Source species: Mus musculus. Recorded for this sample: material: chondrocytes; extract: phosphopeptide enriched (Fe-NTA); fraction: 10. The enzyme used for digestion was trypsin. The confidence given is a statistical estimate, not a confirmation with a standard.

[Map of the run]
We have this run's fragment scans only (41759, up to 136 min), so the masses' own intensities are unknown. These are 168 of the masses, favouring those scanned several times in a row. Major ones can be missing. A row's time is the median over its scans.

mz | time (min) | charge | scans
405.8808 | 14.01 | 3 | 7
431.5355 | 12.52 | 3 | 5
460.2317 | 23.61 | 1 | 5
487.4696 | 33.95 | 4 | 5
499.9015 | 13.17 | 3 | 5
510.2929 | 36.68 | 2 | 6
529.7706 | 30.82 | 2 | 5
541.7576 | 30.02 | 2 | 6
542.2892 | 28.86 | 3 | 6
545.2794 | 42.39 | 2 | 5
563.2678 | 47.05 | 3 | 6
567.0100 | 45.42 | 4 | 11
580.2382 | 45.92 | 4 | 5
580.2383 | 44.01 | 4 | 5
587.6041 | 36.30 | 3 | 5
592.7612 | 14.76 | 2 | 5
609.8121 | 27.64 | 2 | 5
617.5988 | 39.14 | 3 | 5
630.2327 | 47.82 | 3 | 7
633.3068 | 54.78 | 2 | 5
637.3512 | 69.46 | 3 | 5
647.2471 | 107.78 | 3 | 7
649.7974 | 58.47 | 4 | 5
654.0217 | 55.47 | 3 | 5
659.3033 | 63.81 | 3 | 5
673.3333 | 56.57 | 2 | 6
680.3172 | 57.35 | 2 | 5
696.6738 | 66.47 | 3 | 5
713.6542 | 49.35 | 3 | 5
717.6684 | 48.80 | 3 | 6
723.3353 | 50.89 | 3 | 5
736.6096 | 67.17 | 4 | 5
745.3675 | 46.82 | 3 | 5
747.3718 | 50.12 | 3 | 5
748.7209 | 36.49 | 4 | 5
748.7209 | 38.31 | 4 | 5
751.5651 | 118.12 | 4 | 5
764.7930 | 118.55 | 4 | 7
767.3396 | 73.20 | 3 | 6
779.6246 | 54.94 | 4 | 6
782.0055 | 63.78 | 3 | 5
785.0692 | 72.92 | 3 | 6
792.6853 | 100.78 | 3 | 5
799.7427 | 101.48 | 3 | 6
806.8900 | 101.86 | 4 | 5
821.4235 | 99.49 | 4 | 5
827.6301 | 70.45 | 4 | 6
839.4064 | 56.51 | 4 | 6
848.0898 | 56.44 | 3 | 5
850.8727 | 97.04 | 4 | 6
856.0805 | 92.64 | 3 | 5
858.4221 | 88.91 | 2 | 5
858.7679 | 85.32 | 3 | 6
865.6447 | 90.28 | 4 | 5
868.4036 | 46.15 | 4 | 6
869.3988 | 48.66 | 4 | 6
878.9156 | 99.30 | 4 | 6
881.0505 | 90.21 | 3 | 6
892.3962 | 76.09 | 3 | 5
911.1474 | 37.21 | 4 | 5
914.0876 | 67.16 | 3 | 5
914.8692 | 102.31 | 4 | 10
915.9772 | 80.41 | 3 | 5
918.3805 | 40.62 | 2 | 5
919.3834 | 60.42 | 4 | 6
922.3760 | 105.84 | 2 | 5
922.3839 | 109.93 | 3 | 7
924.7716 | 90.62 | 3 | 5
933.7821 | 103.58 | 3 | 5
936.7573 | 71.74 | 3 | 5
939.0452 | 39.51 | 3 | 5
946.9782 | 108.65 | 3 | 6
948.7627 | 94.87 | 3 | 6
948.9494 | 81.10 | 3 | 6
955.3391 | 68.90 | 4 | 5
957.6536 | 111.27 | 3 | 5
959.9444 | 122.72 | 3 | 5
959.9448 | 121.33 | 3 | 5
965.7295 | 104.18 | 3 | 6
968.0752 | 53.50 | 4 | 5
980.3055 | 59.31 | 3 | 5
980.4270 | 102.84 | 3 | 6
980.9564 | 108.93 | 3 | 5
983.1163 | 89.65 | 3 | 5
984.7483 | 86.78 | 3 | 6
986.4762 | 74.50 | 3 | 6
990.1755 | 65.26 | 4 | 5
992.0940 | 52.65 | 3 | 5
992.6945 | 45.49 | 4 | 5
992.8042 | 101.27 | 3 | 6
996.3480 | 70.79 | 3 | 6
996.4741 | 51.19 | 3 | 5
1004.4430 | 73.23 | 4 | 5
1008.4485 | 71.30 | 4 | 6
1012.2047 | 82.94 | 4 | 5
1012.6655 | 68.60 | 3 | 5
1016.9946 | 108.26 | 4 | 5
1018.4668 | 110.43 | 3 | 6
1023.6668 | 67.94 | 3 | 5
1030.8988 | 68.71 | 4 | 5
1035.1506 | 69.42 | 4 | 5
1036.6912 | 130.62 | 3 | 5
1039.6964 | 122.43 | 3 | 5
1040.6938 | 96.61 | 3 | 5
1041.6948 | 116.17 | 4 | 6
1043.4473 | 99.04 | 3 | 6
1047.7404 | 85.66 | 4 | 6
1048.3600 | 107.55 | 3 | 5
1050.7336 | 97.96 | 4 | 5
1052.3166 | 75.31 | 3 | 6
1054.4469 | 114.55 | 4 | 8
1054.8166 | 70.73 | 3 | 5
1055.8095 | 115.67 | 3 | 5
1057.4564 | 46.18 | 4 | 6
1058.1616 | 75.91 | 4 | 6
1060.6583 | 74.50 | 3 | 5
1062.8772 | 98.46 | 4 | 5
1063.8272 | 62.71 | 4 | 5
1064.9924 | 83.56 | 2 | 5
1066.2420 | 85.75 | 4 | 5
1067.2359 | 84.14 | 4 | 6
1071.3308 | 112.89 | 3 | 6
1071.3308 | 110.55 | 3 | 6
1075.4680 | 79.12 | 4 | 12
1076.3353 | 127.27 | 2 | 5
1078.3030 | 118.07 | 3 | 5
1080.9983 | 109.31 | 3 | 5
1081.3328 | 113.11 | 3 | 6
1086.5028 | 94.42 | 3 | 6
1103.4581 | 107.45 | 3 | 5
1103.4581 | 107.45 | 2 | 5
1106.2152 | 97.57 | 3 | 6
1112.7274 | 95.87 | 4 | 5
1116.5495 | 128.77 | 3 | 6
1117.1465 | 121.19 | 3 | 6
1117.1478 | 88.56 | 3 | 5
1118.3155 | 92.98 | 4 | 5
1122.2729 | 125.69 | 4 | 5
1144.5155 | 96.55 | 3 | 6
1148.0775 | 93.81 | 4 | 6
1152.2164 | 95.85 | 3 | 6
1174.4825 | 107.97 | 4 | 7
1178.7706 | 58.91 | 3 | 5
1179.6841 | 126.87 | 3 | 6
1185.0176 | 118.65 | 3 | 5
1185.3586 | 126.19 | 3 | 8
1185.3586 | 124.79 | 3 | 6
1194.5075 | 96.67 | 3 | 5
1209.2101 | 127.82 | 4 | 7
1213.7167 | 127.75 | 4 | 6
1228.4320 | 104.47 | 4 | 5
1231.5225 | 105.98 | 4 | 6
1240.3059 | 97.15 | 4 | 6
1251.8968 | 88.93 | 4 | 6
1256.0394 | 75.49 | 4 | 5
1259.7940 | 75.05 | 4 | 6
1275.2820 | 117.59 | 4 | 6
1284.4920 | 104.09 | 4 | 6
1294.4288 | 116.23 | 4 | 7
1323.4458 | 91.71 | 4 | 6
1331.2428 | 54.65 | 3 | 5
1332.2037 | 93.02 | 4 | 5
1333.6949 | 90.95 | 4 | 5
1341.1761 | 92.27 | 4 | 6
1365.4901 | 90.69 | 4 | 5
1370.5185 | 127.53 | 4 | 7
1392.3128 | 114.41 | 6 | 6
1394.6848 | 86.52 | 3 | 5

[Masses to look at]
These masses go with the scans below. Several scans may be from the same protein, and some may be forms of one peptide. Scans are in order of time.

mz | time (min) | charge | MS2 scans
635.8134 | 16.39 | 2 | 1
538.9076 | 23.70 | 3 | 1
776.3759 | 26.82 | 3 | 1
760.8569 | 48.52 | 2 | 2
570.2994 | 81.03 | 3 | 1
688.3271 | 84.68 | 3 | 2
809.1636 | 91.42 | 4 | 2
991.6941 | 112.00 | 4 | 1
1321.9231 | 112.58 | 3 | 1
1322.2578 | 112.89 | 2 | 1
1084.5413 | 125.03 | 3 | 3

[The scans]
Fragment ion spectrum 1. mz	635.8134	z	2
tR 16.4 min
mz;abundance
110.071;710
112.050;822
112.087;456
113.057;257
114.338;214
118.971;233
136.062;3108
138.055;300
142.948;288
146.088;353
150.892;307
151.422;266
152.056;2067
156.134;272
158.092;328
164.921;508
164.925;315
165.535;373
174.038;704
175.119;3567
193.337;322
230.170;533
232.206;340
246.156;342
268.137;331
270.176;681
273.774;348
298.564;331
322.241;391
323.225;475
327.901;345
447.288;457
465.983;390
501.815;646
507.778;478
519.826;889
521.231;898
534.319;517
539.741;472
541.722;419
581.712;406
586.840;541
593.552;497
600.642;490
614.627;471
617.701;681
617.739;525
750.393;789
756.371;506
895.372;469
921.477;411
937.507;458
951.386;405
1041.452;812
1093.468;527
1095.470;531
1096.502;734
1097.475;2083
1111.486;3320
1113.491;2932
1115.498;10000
Matched peaks: 175.119 y1 +R, 521.231 y5, 895.372 y9, 447.288 b2 +(tmtpro)-AA, 534.319 b3 +S, 750.393 b5 +SE, 1096.502 b9, 158.092 y1-NH3, 112.087 Imm-R-NH3
Match: (tmtpro)-AASSESSGDR
Assignment confidence: 90%
Other possibilities: none
From: Splicing factor 3B subunit 2 (Sf3b2, Q3UJB0)

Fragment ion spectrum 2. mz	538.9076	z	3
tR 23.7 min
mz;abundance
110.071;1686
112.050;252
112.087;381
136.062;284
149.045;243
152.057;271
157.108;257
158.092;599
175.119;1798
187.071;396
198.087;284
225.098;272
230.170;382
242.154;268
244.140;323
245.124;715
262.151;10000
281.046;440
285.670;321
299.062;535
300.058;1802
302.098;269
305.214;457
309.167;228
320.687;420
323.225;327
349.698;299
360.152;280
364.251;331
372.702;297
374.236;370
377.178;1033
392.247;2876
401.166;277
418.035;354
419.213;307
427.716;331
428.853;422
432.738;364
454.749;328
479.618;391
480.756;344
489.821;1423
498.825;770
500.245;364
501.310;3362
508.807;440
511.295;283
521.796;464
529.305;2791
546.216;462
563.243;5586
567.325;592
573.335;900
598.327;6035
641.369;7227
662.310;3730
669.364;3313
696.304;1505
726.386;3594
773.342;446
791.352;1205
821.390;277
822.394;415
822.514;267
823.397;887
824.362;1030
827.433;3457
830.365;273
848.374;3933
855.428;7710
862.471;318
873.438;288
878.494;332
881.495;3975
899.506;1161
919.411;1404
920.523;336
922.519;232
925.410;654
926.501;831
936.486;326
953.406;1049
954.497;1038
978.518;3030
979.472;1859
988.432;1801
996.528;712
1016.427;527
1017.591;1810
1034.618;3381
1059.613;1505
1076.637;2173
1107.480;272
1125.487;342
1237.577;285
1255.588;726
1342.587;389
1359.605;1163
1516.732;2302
Matched peaks: 175.119 y1 +R, 262.151 y2 +S, 377.178 y3 +D, 563.243 y5 +GE, 662.310 y6 +V, 791.352 y7 +E, 848.374 y8 +G, 919.411 y9 +A, 392.247 b1 +(tmtpro)-S, 529.305 b2 +H, 696.304 b3 +S(ph), 824.362 b5 +AG, 953.406 b6 +E, 157.108 y1-H2O, 158.092 y1-NH3, 244.140 y2-H2O, 245.124 y2-NH3, 360.152 y3-NH3, 546.216 y5-NH3, 773.342 y7-H2O, 830.365 y8-H2O, 988.432 y10-H3PO4, 1125.487 y11-H3PO4, 511.295 b2-H2O, 598.327 b3-H3PO4, 669.364 b4-H3PO4, 726.386 b5-H3PO4, 855.428 b6-H3PO4, 954.497 b7-H3PO4, 1255.588 b10-H3PO4, 364.251 a1, 501.310 a2, 925.410 a6, 187.071 internal GE, 302.098 internal GED, 401.166 internal VGED, 110.071 Imm-H, 112.087 Imm-R-NH3, 305.214 tag ion
Match: (tmtpro)-SHS(ph)AGEVGEDSR
Assignment confidence: 99%
Other possibilities: none
From: E3 ubiquitin-protein ligase HECW2 (Hecw2, Q6I6G8)

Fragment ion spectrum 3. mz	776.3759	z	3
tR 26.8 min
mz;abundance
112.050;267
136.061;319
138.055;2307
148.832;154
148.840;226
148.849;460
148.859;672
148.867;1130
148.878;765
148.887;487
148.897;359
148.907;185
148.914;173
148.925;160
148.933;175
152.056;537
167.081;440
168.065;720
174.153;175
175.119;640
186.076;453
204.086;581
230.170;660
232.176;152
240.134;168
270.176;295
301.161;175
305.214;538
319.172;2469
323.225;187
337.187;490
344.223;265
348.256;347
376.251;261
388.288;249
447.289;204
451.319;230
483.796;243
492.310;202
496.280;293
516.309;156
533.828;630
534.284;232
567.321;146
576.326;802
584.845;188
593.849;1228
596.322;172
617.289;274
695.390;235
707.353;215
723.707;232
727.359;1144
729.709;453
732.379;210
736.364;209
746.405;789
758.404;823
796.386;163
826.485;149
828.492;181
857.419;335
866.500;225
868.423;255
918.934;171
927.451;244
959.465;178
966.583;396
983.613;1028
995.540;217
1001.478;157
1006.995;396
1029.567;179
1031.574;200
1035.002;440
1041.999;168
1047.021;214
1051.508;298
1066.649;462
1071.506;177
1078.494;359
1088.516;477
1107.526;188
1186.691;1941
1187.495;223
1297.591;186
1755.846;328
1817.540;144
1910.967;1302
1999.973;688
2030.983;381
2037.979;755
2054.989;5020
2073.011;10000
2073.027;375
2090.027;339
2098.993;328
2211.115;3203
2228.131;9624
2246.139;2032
Matched peaks: 175.119 y1 +R, 319.172 y3 +SG, 866.500 y5 +K(tmtpro)D, 995.540 y6 +E, 576.326 y7++ +R, 857.419 y13++, 376.251 b1 +(tmtpro)-A, 447.289 b2 +A, 301.161 y3-H2O, 567.321 y7-H2O++, 927.451 y15-H3PO4++, 516.309 b3-H3PO4, 732.379 b5-H3PO4, 1078.494 b9-H3PO4, 1910.967 b13-H3PO4, 348.256 a1, 305.214 tag ion
Match: (tmtpro)-AAS(ph)SESSGDREK(tmtpro)DSGR
Assignment confidence: 90%
Other possibilities: none
From: Splicing factor 3B subunit 2 (Sf3b2, Q3UJB0)

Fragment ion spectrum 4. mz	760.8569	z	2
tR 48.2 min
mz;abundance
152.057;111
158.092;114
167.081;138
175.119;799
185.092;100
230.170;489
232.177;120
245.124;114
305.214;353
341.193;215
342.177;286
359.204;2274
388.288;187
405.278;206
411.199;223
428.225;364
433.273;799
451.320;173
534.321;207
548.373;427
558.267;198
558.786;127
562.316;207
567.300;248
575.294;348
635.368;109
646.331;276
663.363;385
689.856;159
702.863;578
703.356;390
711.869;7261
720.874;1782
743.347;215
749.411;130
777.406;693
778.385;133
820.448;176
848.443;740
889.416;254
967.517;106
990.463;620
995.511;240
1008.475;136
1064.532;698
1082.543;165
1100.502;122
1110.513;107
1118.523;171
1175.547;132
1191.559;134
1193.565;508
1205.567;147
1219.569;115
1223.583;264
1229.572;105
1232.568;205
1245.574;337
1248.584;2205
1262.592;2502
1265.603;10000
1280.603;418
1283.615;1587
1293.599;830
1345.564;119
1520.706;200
Matched peaks: 175.119 y1 +R, 359.204 y3 +PS, 433.273 b1 +(tmtpro)-Q, 534.321 b2 +T, 663.363 b3 +E, 777.406 b4 +N, 848.443 b5 +A, 995.511 b6 +F, 158.092 y1-NH3, 245.124 y2-NH3, 341.193 y3-H2O, 342.177 y3-NH3, 428.225 y4-H3PO4, 575.294 y5-H3PO4, 889.416 y8-H3PO4, 990.463 y9-H3PO4, 646.331 b3-NH3, 1064.532 b7-H3PO4, 405.278 a1, 635.368 a3, 749.411 a4, 820.448 a5, 967.517 a6, 711.869 prec-H3PO4++, 1520.706 prec, 305.214 tag ion
Match: (tmtpro)-QTENAFS(ph)PSR
Assignment confidence: 99%
Other possibilities: none
From: Caldesmon 1 (Cald1, E9QA16)

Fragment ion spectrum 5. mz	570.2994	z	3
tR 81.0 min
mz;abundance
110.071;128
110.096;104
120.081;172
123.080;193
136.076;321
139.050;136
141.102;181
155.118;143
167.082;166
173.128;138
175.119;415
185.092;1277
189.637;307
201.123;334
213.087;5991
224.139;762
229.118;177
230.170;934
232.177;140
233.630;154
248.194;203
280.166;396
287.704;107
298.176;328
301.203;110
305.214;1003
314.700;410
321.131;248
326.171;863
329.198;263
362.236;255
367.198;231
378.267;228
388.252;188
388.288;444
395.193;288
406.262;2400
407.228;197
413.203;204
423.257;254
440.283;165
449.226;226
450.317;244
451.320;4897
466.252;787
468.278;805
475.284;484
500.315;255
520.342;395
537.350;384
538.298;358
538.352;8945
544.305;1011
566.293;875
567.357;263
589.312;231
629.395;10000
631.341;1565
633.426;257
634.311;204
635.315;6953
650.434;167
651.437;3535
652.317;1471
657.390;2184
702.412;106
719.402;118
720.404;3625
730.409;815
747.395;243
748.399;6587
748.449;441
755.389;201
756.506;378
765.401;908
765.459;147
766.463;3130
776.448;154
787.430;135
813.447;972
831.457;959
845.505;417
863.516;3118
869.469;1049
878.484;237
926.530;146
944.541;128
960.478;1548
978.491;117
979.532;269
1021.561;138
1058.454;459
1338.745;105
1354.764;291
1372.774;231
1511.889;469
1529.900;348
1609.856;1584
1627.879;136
Matched peaks: 451.320 y1 +K(tmtpro), 538.352 y2 +S, 651.437 y3 +L, 766.463 y4 +D, 863.516 y5 +P, 652.317 y8++ +C(cam)S(ph)L, 406.262 b1 +(tmtpro)-T, 566.293 b2 +C(cam), 1058.454 b6, 520.342 y2-H2O, 633.426 y3-H2O, 748.449 y4-H2O, 845.505 y5-H2O, 423.257 y5-H2O++, 635.315 b3-H3PO4, 748.399 b4-H3PO4, 960.478 b6-H3PO4, 378.267 a1, 538.298 a2, 173.128 internal LS-CO, 185.092 internal PD-CO, 201.123 internal LS, 213.087 internal PD, 229.118 internal DL, 326.171 internal LPD, 413.203 internal PDLS, 305.214 tag ion
Match: (tmtpro)-TC(cam)S(ph)LPDLSK(tmtpro)
Assignment confidence: 99%
Other possibilities: none
From: Serine/threonine-protein kinase Nek1 (Nek1, P51954)
Probable second peptide in the scan: (tmtpro)-YYVTIIDAPGHR (3+, m/z 570.32): 175.119 y1, 466.252 y4, 631.341 b2, 730.409 b3, 765.401 y7, 831.457 b4, 878.484 y8, 944.541 b5, 979.532 y9

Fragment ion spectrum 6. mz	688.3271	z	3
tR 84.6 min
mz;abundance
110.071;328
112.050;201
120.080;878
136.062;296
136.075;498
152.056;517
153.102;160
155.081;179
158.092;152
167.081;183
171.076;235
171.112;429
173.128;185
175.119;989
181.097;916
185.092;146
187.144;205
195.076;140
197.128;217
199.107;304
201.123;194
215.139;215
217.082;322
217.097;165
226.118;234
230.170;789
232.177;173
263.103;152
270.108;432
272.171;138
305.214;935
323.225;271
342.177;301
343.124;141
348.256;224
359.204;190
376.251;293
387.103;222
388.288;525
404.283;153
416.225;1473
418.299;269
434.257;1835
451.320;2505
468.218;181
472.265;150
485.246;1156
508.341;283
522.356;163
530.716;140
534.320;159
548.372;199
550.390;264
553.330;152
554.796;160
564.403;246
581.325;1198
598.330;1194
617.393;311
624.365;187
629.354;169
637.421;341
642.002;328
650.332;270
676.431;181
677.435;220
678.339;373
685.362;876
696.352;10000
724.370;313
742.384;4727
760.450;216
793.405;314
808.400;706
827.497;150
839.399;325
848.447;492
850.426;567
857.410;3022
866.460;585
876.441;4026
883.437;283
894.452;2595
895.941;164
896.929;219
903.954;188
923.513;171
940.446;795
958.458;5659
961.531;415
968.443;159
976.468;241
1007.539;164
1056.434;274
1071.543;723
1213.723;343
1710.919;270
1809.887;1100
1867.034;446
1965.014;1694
Matched peaks: 175.119 y1 +R, 359.204 y3 +PS, 416.225 y4 +G, 1056.434 y10, 434.257 b1 +(tmtpro)-E, 581.325 b2 +F, 696.352 b3 +D, 793.405 b4 +P, 894.452 b5 +T, 1007.539 b6 +I, 158.092 y1-NH3, 342.177 y3-NH3, 485.246 y5-H3PO4, 598.330 y6-H3PO4, 685.362 y7-H3PO4, 742.384 y8-H3PO4, 857.410 y9-H3PO4, 958.458 y10-H3PO4, 1071.543 y11-H3PO4, 678.339 b3-H2O, 876.441 b5-H2O, 553.330 a2, 866.460 a5, 155.081 internal GP, 167.081 internal PS-H2O, 171.112 internal PT-CO, 173.128 internal SL-CO, 181.097 internal PT-H2O, 185.092 internal PS, 187.144 internal TI-CO, 197.128 internal TI-H2O, 199.107 internal PT, 201.123 internal SL, 215.139 internal TI, 217.082 internal TD, 263.103 internal FD, 120.080 Imm-F, 305.214 tag ion
Match: (tmtpro)-EFDPTITDGSLS(ph)GPSR
Assignment confidence: 95%
Other possibilities: none
From: Caldesmon 1 (Cald1, E9QA16)

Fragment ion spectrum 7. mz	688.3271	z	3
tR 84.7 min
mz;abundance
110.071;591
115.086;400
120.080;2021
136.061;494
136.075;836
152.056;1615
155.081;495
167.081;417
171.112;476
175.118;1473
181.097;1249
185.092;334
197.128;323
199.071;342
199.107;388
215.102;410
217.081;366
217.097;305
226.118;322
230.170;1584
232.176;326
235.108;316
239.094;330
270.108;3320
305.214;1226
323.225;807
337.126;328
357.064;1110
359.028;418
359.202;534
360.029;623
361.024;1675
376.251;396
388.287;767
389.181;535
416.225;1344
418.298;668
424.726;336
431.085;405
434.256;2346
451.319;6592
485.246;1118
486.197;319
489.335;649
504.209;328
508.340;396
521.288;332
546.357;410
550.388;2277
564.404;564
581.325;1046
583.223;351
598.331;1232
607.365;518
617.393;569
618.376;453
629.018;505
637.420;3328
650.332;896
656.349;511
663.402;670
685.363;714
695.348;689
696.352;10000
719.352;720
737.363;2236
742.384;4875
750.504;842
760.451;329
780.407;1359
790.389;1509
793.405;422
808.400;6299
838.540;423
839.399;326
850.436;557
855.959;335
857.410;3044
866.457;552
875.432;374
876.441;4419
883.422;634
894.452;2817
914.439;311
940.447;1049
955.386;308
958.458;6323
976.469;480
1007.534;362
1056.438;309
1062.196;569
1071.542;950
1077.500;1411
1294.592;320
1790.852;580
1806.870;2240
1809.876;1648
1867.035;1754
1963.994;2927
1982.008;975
The same precursor as scan 6 and at about the same time. Recurring here: that scan's b3, b4, b5, b6, y1, y3, y4 and y10.
Matched peaks: 175.118 y1 +R, 359.202 y3 +PS, 416.225 y4 +G, 583.223 y5 +S(ph), 955.386 y9, 1056.438 y10 +T, 434.256 b1 +(tmtpro)-E, 581.325 b2 +F, 696.352 b3 +D, 793.405 b4 +P, 894.452 b5 +T, 1007.534 b6 +I, 485.246 y5-H3PO4, 598.331 y6-H3PO4, 685.363 y7-H3PO4, 742.384 y8-H3PO4, 857.410 y9-H3PO4, 958.458 y10-H3PO4, 1071.542 y11-H3PO4, 876.441 b5-H2O, 866.457 a5, 120.080 Imm-F, 305.214 tag ion
Match: (tmtpro)-EFDPTITDGSLS(ph)GPSR
Assignment confidence: 99%
Other possibilities: none
From: Caldesmon 1 (Cald1, E9QA16)

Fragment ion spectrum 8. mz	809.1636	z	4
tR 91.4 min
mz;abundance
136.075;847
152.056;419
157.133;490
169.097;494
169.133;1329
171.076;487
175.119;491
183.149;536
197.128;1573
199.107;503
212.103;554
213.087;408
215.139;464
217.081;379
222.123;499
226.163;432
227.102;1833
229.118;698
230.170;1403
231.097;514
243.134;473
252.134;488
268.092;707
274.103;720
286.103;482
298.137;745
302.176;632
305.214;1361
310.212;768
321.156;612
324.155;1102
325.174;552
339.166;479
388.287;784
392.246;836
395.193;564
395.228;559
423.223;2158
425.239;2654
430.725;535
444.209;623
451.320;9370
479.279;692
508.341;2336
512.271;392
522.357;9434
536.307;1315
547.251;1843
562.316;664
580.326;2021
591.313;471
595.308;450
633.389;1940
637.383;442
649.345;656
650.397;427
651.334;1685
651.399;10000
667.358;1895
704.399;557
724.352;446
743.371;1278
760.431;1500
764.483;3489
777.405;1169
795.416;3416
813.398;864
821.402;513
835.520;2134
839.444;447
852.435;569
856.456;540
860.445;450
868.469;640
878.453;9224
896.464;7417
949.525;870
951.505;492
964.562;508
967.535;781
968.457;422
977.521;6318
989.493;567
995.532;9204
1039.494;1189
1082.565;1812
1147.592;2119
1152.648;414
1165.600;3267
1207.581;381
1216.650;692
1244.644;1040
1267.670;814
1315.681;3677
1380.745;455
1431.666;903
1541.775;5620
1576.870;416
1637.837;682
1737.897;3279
Matched peaks: 451.320 y1 +K(tmtpro), 226.163 y1++, 522.357 y2 +A, 651.399 y3 +E, 764.483 y4 +I, 835.520 y5 +A, 964.562 y6 +E, 1152.648 y8 +ST, 1267.670 y9 +D, 1380.745 y10 +I, 1576.870 y12 +PV, 392.246 b1 +(tmtpro)-S, 479.279 b2 +S, 580.326 b3 +T, 667.358 b4 +S, 795.416 b5 +Q, 896.464 b6 +T, 995.532 b7 +V, 1082.565 b8 +S, 1431.666 b11 +T(ph)PA, 633.389 y3-H2O, 562.316 b3-H2O, 649.345 b4-H2O, 777.405 b5-H2O, 878.453 b6-H2O, 977.521 b7-H2O, 1165.600 b9-H3PO4, 868.469 a6, 967.535 a7, 169.097 internal PA, 169.133 internal PV-CO, 197.128 internal PV, 199.107 internal PE-CO, 213.087 internal TE-H2O, 215.139 internal IE-CO, 227.102 internal PE, 229.118 internal ID, 231.097 internal TE, 243.134 internal IE, 298.137 internal APE, 310.212 internal PVI, 324.155 internal PEP, 395.193 internal PAPE, 423.223 internal PEPV, 425.239 internal PVID, 512.271 internal PVIDS, 536.307 internal PEPVI, 591.313 internal PAPEPV, 651.334 internal PEPVID, 305.214 tag ion
Match: (tmtpro)-SSTSQTVST(ph)PAPEPVIDSTEAIEAK(tmtpro)
Assignment confidence: 98%
Other possibilities: none
From: Nucleoprotein TPR (Tpr, F6ZDS4)

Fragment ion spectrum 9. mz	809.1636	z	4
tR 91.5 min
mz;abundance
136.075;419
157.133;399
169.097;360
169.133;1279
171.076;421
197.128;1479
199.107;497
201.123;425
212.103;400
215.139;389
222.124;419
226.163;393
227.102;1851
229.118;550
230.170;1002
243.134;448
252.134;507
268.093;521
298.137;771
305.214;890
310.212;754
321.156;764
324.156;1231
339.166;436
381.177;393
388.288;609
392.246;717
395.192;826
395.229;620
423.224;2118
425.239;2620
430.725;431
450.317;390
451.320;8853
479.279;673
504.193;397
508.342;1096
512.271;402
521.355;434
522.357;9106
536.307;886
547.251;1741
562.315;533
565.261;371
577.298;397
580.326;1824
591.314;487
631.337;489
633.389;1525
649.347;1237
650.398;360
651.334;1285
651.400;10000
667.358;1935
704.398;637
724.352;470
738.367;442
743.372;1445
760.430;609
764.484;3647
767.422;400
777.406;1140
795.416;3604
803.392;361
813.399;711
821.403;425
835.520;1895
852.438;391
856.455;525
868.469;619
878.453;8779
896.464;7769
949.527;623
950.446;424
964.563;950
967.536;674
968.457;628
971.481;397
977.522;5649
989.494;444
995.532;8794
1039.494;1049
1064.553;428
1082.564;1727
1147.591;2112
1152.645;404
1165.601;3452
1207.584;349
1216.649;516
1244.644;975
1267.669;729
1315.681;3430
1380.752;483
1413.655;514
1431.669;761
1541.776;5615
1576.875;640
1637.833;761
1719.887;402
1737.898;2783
The same precursor as scan 8 and at about the same time. Recurring here: scan 8's y3, y4, y5, y6, y8, y9, y10 and y12.
Matched peaks: 451.320 y1 +K(tmtpro), 226.163 y1++, 522.357 y2 +A, 651.400 y3 +E, 764.484 y4 +I, 835.520 y5 +A, 964.563 y6 +E, 1152.645 y8 +ST, 1267.669 y9 +D, 1380.752 y10 +I, 1576.875 y12 +PV, 392.246 b1 +(tmtpro)-S, 479.279 b2 +S, 580.326 b3 +T, 667.358 b4 +S, 795.416 b5 +Q, 896.464 b6 +T, 995.532 b7 +V, 1082.564 b8 +S, 1431.669 b11 +T(ph)PA, 633.389 y3-H2O, 562.315 b3-H2O, 649.347 b4-H2O, 777.406 b5-H2O, 878.453 b6-H2O, 977.522 b7-H2O, 1064.553 b8-H2O, 1165.601 b9-H3PO4, 1413.655 b11-H2O, 767.422 a5, 868.469 a6, 967.536 a7, 169.097 internal PA, 169.133 internal PV-CO, 197.128 internal PV, 199.107 internal PE-CO, 201.123 internal TV, 215.139 internal IE-CO, 227.102 internal PE, 229.118 internal ID, 243.134 internal IE, 310.212 internal PVI, 324.156 internal PEP, 395.192 internal PAPE, 423.224 internal PEPV, 425.239 internal PVID, 512.271 internal PVIDS, 536.307 internal PEPVI, 591.314 internal PAPEPV, 651.334 internal PEPVID, 305.214 tag ion
Match: (tmtpro)-SSTSQTVST(ph)PAPEPVIDSTEAIEAK(tmtpro)
Assignment confidence: 98%
Other possibilities: none
From: Nucleoprotein TPR (Tpr, F6ZDS4)

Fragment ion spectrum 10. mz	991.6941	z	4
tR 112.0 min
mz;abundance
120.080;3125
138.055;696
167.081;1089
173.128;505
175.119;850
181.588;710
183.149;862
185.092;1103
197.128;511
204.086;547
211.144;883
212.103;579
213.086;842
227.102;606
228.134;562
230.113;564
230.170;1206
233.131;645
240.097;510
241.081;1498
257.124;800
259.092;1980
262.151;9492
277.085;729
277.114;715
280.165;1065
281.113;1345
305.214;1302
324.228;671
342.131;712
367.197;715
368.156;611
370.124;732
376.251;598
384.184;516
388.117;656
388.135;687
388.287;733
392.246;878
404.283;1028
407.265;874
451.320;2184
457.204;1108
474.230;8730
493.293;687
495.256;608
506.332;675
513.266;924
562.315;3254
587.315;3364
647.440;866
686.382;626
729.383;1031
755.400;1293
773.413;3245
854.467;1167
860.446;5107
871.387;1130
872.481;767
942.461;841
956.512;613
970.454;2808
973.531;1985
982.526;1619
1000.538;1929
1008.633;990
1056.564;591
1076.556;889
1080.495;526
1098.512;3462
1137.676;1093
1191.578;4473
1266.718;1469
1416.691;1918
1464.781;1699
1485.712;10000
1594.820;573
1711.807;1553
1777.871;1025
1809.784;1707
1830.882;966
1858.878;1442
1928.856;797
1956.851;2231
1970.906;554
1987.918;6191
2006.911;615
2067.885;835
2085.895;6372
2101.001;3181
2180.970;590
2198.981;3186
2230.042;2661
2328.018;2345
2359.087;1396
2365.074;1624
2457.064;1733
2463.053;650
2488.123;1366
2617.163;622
Matched peaks: 175.119 y1 +R, 262.151 y2 +S, 474.230 y4 +PD, 587.315 y5 +I, 686.382 y6 +V, 773.413 y7 +S, 860.446 y8 +S, 973.531 y9 +L, 404.283 b1 +(tmtpro)-V, 1076.556 b6, 1191.578 b7 +D, 1416.691 b9 +PQ, 1809.784 b12 +S(ph)PE, 1956.851 b13 +F, 2085.895 b14 +E, 2198.981 b15 +I, 2328.018 b16 +E, 2457.064 b17 +E, 457.204 y4-NH3, 755.400 y7-H2O, 956.512 y9-NH3, 1056.564 y10-CH4SO, 1485.712 b10-H3PO4, 1711.807 b12-H3PO4, 1858.878 b13-H3PO4, 1987.918 b14-H3PO4, 2067.885 b14-H2O, 2101.001 b15-H3PO4, 2180.970 b15-H2O, 2230.042 b16-H3PO4, 2359.087 b17-H3PO4, 2488.123 b18-H3PO4, 2617.163 b19-H3PO4, 1928.856 a13, 183.149 internal IP-CO, 185.092 internal DP-CO, 211.144 internal IP, 213.086 internal DP, 227.102 internal PE, 241.081 internal EE-H2O, 259.092 internal EE, 277.085 internal EM(ox), 370.124 internal EEE-H2O, 388.135 internal EEE, 120.080 Imm-F, 305.214 tag ion
Match: (tmtpro)-VEEEERDPQS(ph)PEFEIEEEEEM(ox)LSSVIPDSR
Assignment confidence: 99%
Other possibilities: none
From: Myb/SANT-like DNA-binding domain-containing protein 4 (Msantd4, Q91YU3)

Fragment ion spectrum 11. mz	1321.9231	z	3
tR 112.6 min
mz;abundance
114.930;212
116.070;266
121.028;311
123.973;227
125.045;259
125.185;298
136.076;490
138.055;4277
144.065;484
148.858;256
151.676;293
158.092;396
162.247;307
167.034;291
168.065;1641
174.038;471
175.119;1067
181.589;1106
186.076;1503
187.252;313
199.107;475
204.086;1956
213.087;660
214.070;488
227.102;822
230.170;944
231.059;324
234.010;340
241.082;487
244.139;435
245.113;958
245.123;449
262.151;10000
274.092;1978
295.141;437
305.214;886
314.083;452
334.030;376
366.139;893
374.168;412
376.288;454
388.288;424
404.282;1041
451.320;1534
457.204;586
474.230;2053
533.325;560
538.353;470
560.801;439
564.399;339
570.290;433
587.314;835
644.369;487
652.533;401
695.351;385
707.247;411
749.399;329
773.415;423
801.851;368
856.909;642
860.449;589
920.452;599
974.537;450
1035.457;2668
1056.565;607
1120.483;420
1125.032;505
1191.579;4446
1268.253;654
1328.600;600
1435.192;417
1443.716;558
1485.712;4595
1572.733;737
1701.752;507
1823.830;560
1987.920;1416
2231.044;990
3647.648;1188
Same neutral mass as scan 10, in a different charge state. Shared peaks include that scan's b1, b7, y1, y2, y4, y5, y7 and y8.
Matched peaks: 175.119 y1 +R, 262.151 y2 +S, 474.230 y4 +PD, 587.314 y5 +I, 773.415 y7 +SV, 860.449 y8 +S, 404.282 b1 +(tmtpro)-V, 533.325 b2 +E, 920.452 b5 +EEE, 1191.579 b7 +RD, 158.092 y1-NH3, 244.139 y2-H2O, 245.123 y2-NH3, 457.204 y4-NH3, 570.290 y5-NH3, 1056.565 y10-CH4SO, 1572.733 y14-CH4SO, 1485.712 b10-H3PO4, 1987.920 b14-H3PO4, 376.288 a1, 199.107 internal PE-CO, 213.087 internal DP, 227.102 internal PE, 374.168 internal PEF, 305.214 tag ion
Match: (tmtpro)-VEEEERDPQS(ph)PEFEIEEEEEM(ox)LSSVIPDSR
Assignment confidence: 90%
Other possibilities: none
From: Myb/SANT-like DNA-binding domain-containing protein 4 (Msantd4, Q91YU3)

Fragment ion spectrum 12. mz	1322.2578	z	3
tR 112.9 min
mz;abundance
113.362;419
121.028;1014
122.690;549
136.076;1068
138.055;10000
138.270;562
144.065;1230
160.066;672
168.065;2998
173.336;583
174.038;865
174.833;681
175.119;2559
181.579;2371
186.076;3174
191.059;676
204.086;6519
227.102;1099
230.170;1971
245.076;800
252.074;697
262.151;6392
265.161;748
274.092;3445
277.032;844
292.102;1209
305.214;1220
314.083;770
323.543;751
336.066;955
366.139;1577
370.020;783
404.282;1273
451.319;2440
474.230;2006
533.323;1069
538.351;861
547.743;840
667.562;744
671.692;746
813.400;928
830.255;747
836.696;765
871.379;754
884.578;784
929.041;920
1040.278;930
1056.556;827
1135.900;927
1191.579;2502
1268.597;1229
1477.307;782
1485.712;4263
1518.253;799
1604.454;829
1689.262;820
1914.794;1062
Matched peaks: 175.119 y1 +R, 262.151 y2 +S, 474.230 y4 +PD, 404.282 b1 +(tmtpro)-V, 533.323 b2 +E, 1191.579 b7, 1485.712 b10-H3PO4, 305.214 tag ion
Match: (tmtpro)-VEEEERDPQS(ph)PEFEIEEEEEM(ox)LSSVIPDSR selected as M+1
Assignment confidence: 40%
Other possibilities: (tmtpro)-VEEEERDPQSPEFEIEEEEEM(ox)LS(ph)SVIPDSR selected as M+1, 10%; (tmtpro)-VEEEERDPQSPEFEIEEEEEM(ox)LSS(ph)VIPDSR selected as M+1, 10%
From: Myb/SANT-like DNA-binding domain-containing protein 4 (Msantd4, Q91YU3), if the peptide is right

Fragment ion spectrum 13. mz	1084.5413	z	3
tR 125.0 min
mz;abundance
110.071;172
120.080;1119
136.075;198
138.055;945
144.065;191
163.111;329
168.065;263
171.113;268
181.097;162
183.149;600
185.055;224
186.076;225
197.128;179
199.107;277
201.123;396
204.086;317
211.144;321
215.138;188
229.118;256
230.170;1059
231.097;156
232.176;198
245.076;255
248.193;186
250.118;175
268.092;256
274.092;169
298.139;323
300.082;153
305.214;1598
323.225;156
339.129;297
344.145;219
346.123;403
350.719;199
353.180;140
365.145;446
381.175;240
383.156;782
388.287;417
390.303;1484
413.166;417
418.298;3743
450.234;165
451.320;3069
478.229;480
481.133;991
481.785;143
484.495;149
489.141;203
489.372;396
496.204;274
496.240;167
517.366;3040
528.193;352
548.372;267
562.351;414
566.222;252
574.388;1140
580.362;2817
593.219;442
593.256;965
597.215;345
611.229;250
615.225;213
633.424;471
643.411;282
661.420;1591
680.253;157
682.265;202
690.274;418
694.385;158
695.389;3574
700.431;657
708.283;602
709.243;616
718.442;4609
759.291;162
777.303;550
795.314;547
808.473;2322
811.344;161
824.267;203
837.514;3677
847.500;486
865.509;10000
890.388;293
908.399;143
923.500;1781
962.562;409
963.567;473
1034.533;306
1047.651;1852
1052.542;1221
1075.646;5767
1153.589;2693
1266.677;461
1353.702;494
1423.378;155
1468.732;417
Matched peaks: 451.320 y1 +K(tmtpro), 580.362 y2 +E, 695.389 y3 +D, 808.473 y4 +I, 923.500 y5 +D, 1052.542 y6 +E, 1153.589 y7 +T, 1266.677 y8 +L, 1353.702 y9 +S, 1468.732 y10 +D, 418.298 b1 +(tmtpro)-L, 517.366 b2 +V, 574.388 b3 +G, 661.420 b4 +S, 718.442 b5 +G, 865.509 b6 +F, 962.562 b7 +P, 1075.646 b8 +L, 562.351 y2-H2O, 1034.533 y6-H2O, 643.411 b4-H2O, 700.431 b5-H2O, 847.500 b6-H2O, 390.303 a1, 489.372 a2, 633.424 a4, 837.514 a6, 1047.651 a8, 171.113 internal PT-CO, 181.097 internal PT-H2O, 183.149 internal PL-CO, 197.128 internal LT-H2O, 199.107 internal PT, 201.123 internal SL, 211.144 internal PL, 215.138 internal LT, 229.118 internal DL, 231.097 internal TE, 245.076 internal ED, 344.145 internal DLD, 346.123 internal TED, 481.133 internal PTS(ph)D, 709.243 internal PTS(ph)DLD, 120.080 Imm-F, 305.214 tag ion, 963.567 b7 M+1
Match: (tmtpro)-LVGSGFPLPTS(ph)DLDDSLTEDIDEK(tmtpro)
Assignment confidence: 60%
Other possibilities: (tmtpro)-LVGSGFPLPT(ph)SDLDDSLTEDIDEK(tmtpro), 35%
From: Myb/SANT-like DNA-binding domain-containing protein 4 (Msantd4, Q91YU3)

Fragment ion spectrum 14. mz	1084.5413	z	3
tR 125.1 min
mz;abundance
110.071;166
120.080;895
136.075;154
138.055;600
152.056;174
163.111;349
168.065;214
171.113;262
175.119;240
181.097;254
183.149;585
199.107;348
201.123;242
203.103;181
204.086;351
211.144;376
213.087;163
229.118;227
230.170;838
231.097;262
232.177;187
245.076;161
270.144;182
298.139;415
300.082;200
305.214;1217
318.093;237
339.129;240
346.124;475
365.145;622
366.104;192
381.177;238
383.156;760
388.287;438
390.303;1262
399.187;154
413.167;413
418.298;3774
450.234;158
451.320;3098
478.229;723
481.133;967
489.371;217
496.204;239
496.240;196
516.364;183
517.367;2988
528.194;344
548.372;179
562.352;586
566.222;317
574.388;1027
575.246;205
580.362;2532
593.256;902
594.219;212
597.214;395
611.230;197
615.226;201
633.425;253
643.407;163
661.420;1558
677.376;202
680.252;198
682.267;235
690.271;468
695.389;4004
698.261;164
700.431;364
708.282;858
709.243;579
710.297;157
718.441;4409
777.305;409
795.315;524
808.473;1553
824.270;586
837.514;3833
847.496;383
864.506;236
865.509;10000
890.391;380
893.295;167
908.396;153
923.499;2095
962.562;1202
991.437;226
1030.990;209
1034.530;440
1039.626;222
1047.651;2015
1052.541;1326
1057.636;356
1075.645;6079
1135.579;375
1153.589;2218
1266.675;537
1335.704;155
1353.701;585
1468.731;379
Matched peaks: 451.320 y1 +K(tmtpro), 580.362 y2 +E, 695.389 y3 +D, 808.473 y4 +I, 923.499 y5 +D, 1052.541 y6 +E, 1153.589 y7 +T, 1266.675 y8 +L, 1353.701 y9 +S, 1468.731 y10 +D, 418.298 b1 +(tmtpro)-L, 517.367 b2 +V, 574.388 b3 +G, 661.420 b4 +S, 718.441 b5 +G, 865.509 b6 +F, 962.562 b7 +P, 1075.645 b8 +L, 562.352 y2-H2O, 677.376 y3-H2O, 1034.530 y6-H2O, 1135.579 y7-H2O, 1335.704 y9-H2O, 643.407 b4-H2O, 700.431 b5-H2O, 847.496 b6-H2O, 1057.636 b8-H2O, 390.303 a1, 489.371 a2, 633.425 a4, 837.514 a6, 1047.651 a8, 171.113 internal PT-CO, 181.097 internal PT-H2O, 183.149 internal PL-CO, 199.107 internal PT, 201.123 internal SL, 203.103 internal TE-CO, 211.144 internal PL, 213.087 internal TE-H2O, 229.118 internal DL, 231.097 internal TE, 245.076 internal ED, 300.082 internal DDS-H2O, 318.093 internal DDS, 346.124 internal TED, 366.104 internal PTS(ph), 481.133 internal PTS(ph)D, 594.219 internal PTS(ph)DL, 709.243 internal PTS(ph)DLD, 120.080 Imm-F, 305.214 tag ion
Match: (tmtpro)-LVGSGFPLPTS(ph)DLDDSLTEDIDEK(tmtpro)
Assignment confidence: 60%
Other possibilities: (tmtpro)-LVGSGFPLPT(ph)SDLDDSLTEDIDEK(tmtpro), 40%
From: Myb/SANT-like DNA-binding domain-containing protein 4 (Msantd4, Q91YU3)

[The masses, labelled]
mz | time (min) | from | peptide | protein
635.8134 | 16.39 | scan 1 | (tmtpro)-AASSESSGDR | Sf3b2
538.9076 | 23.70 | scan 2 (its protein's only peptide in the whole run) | (tmtpro)-SHS(ph)AGEVGEDSR | Hecw2 (rests on one peptide)
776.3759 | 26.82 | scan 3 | (tmtpro)-AAS(ph)SESSGDREK(tmtpro)DSGR | Sf3b2
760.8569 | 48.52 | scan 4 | (tmtpro)-QTENAFS(ph)PSR | Cald1
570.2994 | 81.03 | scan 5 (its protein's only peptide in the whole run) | (tmtpro)-TC(cam)S(ph)LPDLSK(tmtpro) | Nek1 (rests on one peptide)
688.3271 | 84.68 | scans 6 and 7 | (tmtpro)-EFDPTITDGSLS(ph)GPSR | Cald1
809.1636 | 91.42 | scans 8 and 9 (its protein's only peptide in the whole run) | (tmtpro)-SSTSQTVST(ph)PAPEPVIDSTEAIEAK(tmtpro) | Tpr (rests on one peptide)
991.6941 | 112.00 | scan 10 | (tmtpro)-VEEEERDPQS(ph)PEFEIEEEEEM(ox)LSSVIPDSR | Msantd4
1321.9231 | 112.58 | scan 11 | (tmtpro)-VEEEERDPQS(ph)PEFEIEEEEEM(ox)LSSVIPDSR | Msantd4
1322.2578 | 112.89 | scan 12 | (tmtpro)-VEEEERDPQS(ph)PEFEIEEEEEM(ox)LSSVIPDSR selected as M+1 (only a guess) | Msantd4, if the peptide is right
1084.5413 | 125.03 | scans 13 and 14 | (tmtpro)-LVGSGFPLPTS(ph)DLDDSLTEDIDEK(tmtpro) (site uncertain) | Msantd4

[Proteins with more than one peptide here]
- Scans 1 and 3: 2 peptides of Splicing factor 3B subunit 2 (Sf3b2, Q3UJB0). These scans cover residues 324-339 of its 878 residues.
- Scans 4, 6 and 7: 2 peptides of Caldesmon 1 (Cald1, E9QA16). These scans cover residues 120-135 and 248-257 of its 536 residues.
- Scans 10, 11, 13 and 14: 2 peptides of Myb/SANT-like DNA-binding domain-containing protein 4 (Msantd4, Q91YU3). These scans cover residues 91-114 and 143-172 of its 345 residues. Scan 12 may belong here too.